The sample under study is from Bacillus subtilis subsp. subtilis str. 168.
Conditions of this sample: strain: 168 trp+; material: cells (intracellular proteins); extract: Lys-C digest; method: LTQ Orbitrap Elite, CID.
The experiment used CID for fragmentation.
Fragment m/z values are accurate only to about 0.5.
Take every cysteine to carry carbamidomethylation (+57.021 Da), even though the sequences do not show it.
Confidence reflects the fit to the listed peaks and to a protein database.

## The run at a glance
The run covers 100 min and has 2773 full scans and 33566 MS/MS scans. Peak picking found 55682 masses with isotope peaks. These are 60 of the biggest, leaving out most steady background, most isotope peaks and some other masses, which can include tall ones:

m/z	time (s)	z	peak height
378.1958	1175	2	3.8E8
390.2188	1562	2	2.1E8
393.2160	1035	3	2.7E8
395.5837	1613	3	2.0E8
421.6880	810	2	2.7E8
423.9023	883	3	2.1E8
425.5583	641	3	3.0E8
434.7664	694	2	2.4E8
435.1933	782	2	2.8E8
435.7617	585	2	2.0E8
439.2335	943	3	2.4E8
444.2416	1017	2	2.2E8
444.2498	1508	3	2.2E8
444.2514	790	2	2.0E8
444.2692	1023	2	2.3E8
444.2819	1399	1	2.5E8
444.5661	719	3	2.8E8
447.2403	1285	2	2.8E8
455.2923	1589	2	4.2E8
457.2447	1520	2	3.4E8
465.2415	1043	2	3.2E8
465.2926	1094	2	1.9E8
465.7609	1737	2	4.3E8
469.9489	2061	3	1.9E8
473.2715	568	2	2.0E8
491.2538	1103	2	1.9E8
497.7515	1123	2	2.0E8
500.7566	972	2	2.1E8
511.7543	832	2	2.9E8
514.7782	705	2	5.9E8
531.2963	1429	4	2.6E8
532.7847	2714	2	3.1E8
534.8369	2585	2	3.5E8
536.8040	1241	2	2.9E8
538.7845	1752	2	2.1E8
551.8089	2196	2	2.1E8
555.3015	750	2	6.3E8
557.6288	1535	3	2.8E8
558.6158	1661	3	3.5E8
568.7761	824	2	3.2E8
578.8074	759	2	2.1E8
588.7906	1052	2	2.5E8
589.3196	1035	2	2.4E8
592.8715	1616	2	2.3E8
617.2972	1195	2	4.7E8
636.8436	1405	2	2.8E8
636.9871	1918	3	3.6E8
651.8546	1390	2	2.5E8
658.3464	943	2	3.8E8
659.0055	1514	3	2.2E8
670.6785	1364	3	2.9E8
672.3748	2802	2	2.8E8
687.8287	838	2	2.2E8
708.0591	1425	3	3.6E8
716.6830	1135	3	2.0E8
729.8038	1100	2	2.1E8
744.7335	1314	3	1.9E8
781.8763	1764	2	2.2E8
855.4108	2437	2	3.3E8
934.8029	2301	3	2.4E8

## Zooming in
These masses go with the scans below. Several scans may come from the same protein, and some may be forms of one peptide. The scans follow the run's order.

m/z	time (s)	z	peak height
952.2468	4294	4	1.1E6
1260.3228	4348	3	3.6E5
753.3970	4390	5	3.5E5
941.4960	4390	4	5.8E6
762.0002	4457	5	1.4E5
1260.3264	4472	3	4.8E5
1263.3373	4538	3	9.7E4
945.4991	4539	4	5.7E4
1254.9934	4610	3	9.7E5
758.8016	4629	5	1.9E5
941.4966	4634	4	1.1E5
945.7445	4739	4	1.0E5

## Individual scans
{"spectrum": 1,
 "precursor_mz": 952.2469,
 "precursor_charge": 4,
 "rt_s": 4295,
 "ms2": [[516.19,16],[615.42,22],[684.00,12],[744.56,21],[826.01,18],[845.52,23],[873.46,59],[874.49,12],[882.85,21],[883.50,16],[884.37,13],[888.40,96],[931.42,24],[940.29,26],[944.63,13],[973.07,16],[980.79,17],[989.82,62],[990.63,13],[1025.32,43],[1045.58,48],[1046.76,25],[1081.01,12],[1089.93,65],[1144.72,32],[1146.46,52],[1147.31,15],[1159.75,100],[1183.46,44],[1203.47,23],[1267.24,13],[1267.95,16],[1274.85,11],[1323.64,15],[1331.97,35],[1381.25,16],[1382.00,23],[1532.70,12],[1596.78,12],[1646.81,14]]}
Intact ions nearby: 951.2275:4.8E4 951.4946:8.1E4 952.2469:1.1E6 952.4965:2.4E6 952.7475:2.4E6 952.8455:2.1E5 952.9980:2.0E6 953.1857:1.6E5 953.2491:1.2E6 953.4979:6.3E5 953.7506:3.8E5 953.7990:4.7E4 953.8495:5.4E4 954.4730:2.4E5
Ion assignments: -
Hits: unassigned

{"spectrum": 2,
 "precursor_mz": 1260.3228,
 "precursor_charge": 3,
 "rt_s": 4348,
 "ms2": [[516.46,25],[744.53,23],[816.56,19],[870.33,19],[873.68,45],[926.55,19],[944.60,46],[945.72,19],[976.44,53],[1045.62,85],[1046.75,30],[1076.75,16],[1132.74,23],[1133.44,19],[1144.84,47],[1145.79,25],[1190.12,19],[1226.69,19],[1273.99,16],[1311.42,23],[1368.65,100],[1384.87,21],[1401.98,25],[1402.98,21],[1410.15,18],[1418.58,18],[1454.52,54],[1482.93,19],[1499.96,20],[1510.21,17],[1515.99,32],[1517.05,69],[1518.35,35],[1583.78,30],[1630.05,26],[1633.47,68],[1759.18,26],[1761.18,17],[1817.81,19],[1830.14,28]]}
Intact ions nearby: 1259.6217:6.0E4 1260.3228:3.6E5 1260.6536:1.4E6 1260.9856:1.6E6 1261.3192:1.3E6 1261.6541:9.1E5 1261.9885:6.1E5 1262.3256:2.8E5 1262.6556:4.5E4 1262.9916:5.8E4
Ion assignments:
- 516.46: y5
- 744.53: y7 +EV
- 873.68: y8 +E
- 944.60: y9 +A
- 1045.62: y10 +T
- 1144.84: y11 +V
- 1273.99: y12 +E
- 1401.98: y13 +Q
- 1515.99: y14 +N
- 816.56: b8
- 870.33: b17^2
- 976.44: b19^2 +LV
- 1132.74: b22^2 +AEL
- 1190.12: b23^2 +N
- 1418.58: b27^2
- 1518.35: b29^2 +AE
- 1384.87: y13-17
- 926.55: b18^2 or y9-18
- 945.72: y9+i
- 1046.75: y10+i
- 1145.79: y11+i
- 1402.98: y13+i
Hits:
#1 LN(deam)GGAM(ox)RVPTPNVSLVDLVAELNQEVTAEEVNAALK	30%
Protein: Glyceraldehyde-3-phosphate dehydrogenase 1 (gapA, P09124), if the peptide is right

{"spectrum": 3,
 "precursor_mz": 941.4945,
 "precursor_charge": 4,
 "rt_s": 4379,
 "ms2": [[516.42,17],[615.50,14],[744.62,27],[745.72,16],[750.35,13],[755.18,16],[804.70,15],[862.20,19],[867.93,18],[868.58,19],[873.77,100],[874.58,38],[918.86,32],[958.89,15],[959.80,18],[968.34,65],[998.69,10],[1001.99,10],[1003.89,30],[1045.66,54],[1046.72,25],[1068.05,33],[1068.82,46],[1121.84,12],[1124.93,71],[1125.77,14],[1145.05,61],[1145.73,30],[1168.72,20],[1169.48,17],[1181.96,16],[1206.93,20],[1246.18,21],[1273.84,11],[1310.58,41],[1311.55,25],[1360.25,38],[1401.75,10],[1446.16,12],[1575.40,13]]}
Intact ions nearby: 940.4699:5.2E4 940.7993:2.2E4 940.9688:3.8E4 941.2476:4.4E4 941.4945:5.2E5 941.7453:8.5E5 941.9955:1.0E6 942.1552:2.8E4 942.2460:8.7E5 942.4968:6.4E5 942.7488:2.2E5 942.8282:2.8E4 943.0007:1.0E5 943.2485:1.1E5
Ion assignments:
- 516.42: y5
- 615.50: y6 +V
- 744.62: y7 +E
- 873.77: y8 +E
- 1045.66: y10 +TA
- 1145.05: y11 +V
- 1273.84: y12 +E
- 1401.75: y13 +Q
- 998.69: b10
- 755.18: b15^2
- 804.70: b16^2 +V
- 862.20: b17^2 +D
- 918.86: b18^2 +L
- 968.34: b19^2 +V
- 1003.89: b20^2 +A
- 1124.93: b22^2 +EL
- 1181.96: b23^2 +N
- 1310.58: b25^2 +QE
- 1446.16: b28^2 +VTA
- 745.72: y7+i
- 874.58: y8+i
- 1046.72: y10+i
Hits:
#1 LN(deam)GGAMRVPTPNVSLVDLVAELNQEVTAEEVNAALK	35%
Protein: Glyceraldehyde-3-phosphate dehydrogenase 1 (gapA, P09124), if the peptide is right

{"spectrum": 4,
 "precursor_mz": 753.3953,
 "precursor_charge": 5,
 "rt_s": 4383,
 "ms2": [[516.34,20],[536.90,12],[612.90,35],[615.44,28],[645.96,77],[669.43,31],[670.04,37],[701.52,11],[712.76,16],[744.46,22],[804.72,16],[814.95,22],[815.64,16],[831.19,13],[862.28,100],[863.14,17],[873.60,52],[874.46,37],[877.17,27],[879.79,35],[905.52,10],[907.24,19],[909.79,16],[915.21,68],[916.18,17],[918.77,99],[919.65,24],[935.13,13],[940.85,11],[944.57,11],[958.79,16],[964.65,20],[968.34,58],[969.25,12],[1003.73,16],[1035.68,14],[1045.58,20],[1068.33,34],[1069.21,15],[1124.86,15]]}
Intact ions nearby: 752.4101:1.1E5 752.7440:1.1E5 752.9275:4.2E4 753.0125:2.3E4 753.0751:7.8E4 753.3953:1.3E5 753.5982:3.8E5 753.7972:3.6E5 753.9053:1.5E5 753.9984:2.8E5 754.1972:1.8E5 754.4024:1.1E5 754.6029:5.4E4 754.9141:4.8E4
Ion assignments:
- 516.34: y5
- 615.44: y6 +V
- 744.46: y7 +E
- 873.60: y8 +E
- 944.57: y9 +A
- 1045.58: y10 +T
- 814.95: y15^2
- 915.21: y17^2 +AE
- 964.65: y18^2 +V
- 804.72: b16^2
- 862.28: b17^2 +D
- 918.77: b18^2 +L
- 968.34: b19^2 +V
- 1003.73: b20^2 +A
- 1068.33: b21^2 +E
- 1124.86: b22^2 +L
- 701.52: y13^2 or b7
- 874.46: y8+i
Hits:
#1 LN(deam)GGAMRVPTPNVSLVDLVAELNQEVTAEEVNAALK	30%
#2 LNGGAMR(cit)VPTPNVSLVDLVAELNQEVTAEEVNAALK	5%
Localization is not certain.
Protein: Glyceraldehyde-3-phosphate dehydrogenase 1 (gapA, P09124), if the peptide is right

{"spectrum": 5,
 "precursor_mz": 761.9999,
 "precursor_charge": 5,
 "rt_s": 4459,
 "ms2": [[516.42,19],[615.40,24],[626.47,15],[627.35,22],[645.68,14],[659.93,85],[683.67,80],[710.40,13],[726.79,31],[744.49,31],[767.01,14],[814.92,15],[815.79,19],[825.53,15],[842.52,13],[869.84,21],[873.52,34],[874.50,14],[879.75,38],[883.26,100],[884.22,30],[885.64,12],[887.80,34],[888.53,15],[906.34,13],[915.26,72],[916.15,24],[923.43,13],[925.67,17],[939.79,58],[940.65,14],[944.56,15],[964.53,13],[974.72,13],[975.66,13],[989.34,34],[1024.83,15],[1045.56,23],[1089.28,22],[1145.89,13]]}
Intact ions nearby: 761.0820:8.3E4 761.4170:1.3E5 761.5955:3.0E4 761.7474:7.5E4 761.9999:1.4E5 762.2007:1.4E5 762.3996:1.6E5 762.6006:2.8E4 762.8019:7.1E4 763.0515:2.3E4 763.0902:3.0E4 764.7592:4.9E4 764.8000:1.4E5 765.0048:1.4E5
Ion assignments: -
Hits: no reliable match

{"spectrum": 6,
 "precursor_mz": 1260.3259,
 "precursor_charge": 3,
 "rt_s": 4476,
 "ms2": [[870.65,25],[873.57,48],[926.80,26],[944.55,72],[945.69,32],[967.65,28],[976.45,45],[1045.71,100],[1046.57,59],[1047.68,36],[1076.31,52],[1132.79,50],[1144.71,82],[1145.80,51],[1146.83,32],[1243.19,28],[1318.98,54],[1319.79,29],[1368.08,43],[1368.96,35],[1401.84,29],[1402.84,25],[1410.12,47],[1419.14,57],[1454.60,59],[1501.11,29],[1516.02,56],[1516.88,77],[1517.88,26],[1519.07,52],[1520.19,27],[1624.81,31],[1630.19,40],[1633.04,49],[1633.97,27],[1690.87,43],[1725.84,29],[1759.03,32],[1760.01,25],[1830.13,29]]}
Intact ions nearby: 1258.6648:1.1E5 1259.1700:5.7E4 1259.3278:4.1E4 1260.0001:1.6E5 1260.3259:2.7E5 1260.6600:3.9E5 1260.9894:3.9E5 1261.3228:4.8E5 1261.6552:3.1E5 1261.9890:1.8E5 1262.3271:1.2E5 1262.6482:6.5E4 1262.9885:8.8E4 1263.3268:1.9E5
Ion assignments:
- 873.57: y8
- 944.55: y9 +A
- 1045.71: y10 +T
- 1144.71: y11 +V
- 1401.84: y13 +QE
- 1516.02: y14 +N
- 926.80: b18^2
- 976.45: b19^2 +V
- 1076.31: b21^2 +AE
- 1132.79: b22^2 +L
- 1368.08: b26^2
- 945.69: y9+i
- 1046.57: y10+i
- 1145.80: y11+i
- 1402.84: y13+i
Hits:
#1 LN(deam)GGAM(ox)RVPTPNVSLVDLVAELNQEVTAEEVNAALK	20%
#2 LNGGAM(ox)RVPTPNVSLVDLVAELN(deam)QEVTAEEVNAALK	5%
Localization is not certain.
Protein: Glyceraldehyde-3-phosphate dehydrogenase 1 (gapA, P09124), if the peptide is right

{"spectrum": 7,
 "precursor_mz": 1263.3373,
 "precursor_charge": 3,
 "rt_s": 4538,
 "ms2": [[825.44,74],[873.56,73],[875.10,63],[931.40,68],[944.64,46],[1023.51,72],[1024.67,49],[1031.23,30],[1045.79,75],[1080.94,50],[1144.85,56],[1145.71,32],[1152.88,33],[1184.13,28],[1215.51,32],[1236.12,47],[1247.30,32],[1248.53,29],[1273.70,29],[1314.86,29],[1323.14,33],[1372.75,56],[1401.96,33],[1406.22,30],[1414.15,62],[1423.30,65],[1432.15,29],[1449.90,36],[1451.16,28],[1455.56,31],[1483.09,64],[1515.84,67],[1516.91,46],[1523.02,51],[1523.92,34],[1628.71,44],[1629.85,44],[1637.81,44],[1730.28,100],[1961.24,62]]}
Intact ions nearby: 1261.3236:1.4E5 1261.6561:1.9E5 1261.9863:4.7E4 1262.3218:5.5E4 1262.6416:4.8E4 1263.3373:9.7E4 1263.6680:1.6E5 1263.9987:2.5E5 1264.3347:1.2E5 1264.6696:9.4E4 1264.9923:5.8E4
Ion assignments: -
Hits: unassigned

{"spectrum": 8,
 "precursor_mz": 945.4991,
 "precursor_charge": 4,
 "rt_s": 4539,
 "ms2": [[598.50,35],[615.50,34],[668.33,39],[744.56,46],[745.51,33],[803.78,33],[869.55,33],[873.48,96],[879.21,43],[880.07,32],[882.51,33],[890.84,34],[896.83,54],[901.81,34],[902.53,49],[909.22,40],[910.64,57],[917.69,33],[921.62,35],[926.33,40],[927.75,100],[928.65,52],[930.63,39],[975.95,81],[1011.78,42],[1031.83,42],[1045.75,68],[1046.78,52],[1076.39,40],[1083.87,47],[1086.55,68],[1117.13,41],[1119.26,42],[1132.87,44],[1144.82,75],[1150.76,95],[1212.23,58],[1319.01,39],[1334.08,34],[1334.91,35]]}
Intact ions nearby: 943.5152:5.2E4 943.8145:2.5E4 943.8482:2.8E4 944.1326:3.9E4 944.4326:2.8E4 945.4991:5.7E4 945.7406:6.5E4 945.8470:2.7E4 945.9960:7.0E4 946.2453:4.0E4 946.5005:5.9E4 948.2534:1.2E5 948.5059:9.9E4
Ion assignments:
- 615.50: y6
- 744.56: y7 +E
- 873.48: y8 +E
- 1045.75: y10 +TA
- 1144.82: y11 +V
- 1334.91: y25^2
- 869.55: b17^2
- 926.33: b18^2 +L
- 975.95: b19^2 +V
- 1046.78: y10+i
Hits:
#1 LNGGAM(ox)RVPTPNVSLVDLVAELNQEVTAEEVNAALK at M+1	60%
#2 LN(deam)GGAM(ox)RVPTPNVSLVDLVAELNQEVTAEEVNAALK	20%
Protein: Glyceraldehyde-3-phosphate dehydrogenase 1 (gapA, P09124), if the peptide is right

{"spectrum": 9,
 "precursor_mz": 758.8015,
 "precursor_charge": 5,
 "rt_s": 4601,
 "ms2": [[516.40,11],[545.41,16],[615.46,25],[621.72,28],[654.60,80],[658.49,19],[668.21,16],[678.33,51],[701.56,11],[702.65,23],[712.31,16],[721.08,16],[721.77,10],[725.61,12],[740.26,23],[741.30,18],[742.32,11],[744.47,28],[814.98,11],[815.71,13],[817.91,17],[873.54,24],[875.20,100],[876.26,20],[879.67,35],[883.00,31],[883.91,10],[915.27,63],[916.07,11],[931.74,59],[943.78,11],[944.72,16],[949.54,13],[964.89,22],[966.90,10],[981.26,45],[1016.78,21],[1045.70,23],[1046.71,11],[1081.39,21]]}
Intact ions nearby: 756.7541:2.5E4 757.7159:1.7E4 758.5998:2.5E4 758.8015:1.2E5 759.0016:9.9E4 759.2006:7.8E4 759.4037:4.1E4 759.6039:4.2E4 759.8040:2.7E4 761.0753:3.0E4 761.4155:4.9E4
Ion assignments: -
Hits: unassigned

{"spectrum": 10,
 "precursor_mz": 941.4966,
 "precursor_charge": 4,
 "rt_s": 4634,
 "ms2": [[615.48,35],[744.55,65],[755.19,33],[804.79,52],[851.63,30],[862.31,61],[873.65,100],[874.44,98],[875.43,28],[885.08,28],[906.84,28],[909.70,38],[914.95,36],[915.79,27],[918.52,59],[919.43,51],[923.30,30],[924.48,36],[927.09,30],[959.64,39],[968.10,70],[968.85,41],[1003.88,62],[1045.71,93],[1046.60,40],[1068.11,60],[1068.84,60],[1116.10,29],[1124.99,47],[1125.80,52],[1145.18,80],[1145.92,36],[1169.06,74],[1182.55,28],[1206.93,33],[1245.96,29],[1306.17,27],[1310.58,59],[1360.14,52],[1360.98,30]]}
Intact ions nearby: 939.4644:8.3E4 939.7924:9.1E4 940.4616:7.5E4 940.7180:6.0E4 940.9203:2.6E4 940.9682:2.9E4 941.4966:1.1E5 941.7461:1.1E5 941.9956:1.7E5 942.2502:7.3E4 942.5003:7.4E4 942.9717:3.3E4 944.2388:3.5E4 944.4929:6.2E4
Ion assignments:
- 615.48: y6
- 744.55: y7 +E
- 873.65: y8 +E
- 1045.71: y10 +TA
- 755.19: b15^2
- 804.79: b16^2 +V
- 862.31: b17^2 +D
- 918.52: b18^2 +L
- 968.10: b19^2 +V
- 1003.88: b20^2 +A
- 1068.11: b21^2 +E
- 1124.99: b22^2 +L
- 1245.96: b24^2 +NQ
- 1310.58: b25^2 +E
- 1360.14: b26^2 +V
- 1116.10: b22-18^2 or b22-17^2
- 1046.60: y10+i
Hits:
#1 LN(deam)GGAMRVPTPNVSLVDLVAELNQEVTAEEVNAALK	70%
#2 LNGGAMRVPTPN(deam)VSLVDLVAELNQEVTAEEVNAALK	15%
Localization is not certain.
Protein: Glyceraldehyde-3-phosphate dehydrogenase 1 (gapA, P09124), if the peptide is right

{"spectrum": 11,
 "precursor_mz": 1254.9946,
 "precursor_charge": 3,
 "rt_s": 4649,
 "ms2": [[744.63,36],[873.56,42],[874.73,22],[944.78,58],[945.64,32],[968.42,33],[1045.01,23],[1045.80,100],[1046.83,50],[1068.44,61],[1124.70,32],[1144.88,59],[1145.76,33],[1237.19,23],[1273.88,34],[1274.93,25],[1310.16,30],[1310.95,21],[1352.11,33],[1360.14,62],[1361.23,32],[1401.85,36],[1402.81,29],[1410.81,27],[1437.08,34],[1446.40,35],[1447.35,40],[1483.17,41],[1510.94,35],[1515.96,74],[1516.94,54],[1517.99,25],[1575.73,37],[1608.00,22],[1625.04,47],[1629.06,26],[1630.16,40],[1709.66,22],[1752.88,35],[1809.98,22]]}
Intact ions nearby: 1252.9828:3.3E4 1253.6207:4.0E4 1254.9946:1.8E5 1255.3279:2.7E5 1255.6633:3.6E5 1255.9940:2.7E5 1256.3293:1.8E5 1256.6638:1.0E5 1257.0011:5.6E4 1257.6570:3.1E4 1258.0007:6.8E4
Ion assignments:
- 744.63: y7
- 873.56: y8 +E
- 944.78: y9 +A
- 1045.80: y10 +T
- 1144.88: y11 +V
- 1273.88: y12 +E
- 1401.85: y13 +Q
- 1515.96: y14 +N
- 1629.06: y15 +L
- 1608.00: b16
- 968.42: b19^2 +DLV
- 1068.44: b21^2 +AE
- 1124.70: b22^2 +L
- 1310.16: b25^2 +NQE
- 1360.14: b26^2 +V
- 1752.88: b34^2
- 874.73: y8+i
- 945.64: y9+i
- 1046.83: y10+i
- 1145.76: y11+i
- 1274.93: y12+i
- 1402.81: y13+i
- 1516.94: y14+i
Hits:
#1 LN(deam)GGAMRVPTPNVSLVDLVAELNQEVTAEEVNAALK	65%
#2 LNGGAMRVPTPN(deam)VSLVDLVAELNQEVTAEEVNAALK	15%
Localization is not certain.
Protein: Glyceraldehyde-3-phosphate dehydrogenase 1 (gapA, P09124), if the peptide is right

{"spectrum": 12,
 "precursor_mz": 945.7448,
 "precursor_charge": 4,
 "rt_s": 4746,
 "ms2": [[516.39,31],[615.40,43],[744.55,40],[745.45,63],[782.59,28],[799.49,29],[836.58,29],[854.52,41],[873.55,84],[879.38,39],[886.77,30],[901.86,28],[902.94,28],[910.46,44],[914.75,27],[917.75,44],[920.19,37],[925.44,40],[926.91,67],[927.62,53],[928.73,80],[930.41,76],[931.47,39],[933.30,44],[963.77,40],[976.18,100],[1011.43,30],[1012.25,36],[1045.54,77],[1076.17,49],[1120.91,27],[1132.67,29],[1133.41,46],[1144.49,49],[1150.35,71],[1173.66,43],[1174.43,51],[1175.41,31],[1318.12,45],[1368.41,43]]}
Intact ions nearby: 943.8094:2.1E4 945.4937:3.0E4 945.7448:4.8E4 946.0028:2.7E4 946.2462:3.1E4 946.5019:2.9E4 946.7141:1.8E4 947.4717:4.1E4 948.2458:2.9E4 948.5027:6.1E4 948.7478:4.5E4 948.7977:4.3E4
Ion assignments:
- 516.39: y5
- 615.40: y6 +V
- 744.55: y7 +E
- 873.55: y8 +E
- 1045.54: y10 +TA
- 1144.49: y11 +V
- 926.91: b18^2
- 976.18: b19^2 +V
- 1011.43: b20^2 +A
- 1076.17: b21^2 +E
- 1132.67: b22^2 +L
- 1318.12: b25^2 +NQE
- 799.49: b8-17
Hits:
#1 LN(deam)GGAM(ox)RVPTPNVSLVDLVAELNQEVTAEEVNAALK at M+1	75%
#2 LNGGAM(ox)RVPTPN(deam)VSLVDLVAELNQEVTAEEVNAALK at M+1	10%
Protein: Glyceraldehyde-3-phosphate dehydrogenase 1 (gapA, P09124)

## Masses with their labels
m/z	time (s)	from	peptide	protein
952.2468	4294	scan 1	unassigned	-
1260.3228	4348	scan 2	LN(deam)GGAM(ox)RVPTPNVSLVDLVAELNQEVTAEEVNAALK (only a guess)	gapA, if the peptide is right
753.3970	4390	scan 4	LN(deam)GGAMRVPTPNVSLVDLVAELNQEVTAEEVNAALK (only a guess)	gapA, if the peptide is right
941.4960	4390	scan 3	LN(deam)GGAMRVPTPNVSLVDLVAELNQEVTAEEVNAALK (only a guess)	gapA, if the peptide is right
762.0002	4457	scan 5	unassigned	-
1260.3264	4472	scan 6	LN(deam)GGAM(ox)RVPTPNVSLVDLVAELNQEVTAEEVNAALK (only a guess)	gapA, if the peptide is right
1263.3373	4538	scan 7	unassigned	-
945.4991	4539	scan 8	LNGGAM(ox)RVPTPNVSLVDLVAELNQEVTAEEVNAALK at M+1 (uncertain)	gapA, if the peptide is right
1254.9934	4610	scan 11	LN(deam)GGAMRVPTPNVSLVDLVAELNQEVTAEEVNAALK (uncertain)	gapA, if the peptide is right
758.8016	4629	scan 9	unassigned	-
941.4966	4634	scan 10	LN(deam)GGAMRVPTPNVSLVDLVAELNQEVTAEEVNAALK (uncertain)	gapA, if the peptide is right
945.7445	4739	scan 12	LN(deam)GGAM(ox)RVPTPNVSLVDLVAELNQEVTAEEVNAALK at M+1 (uncertain)	gapA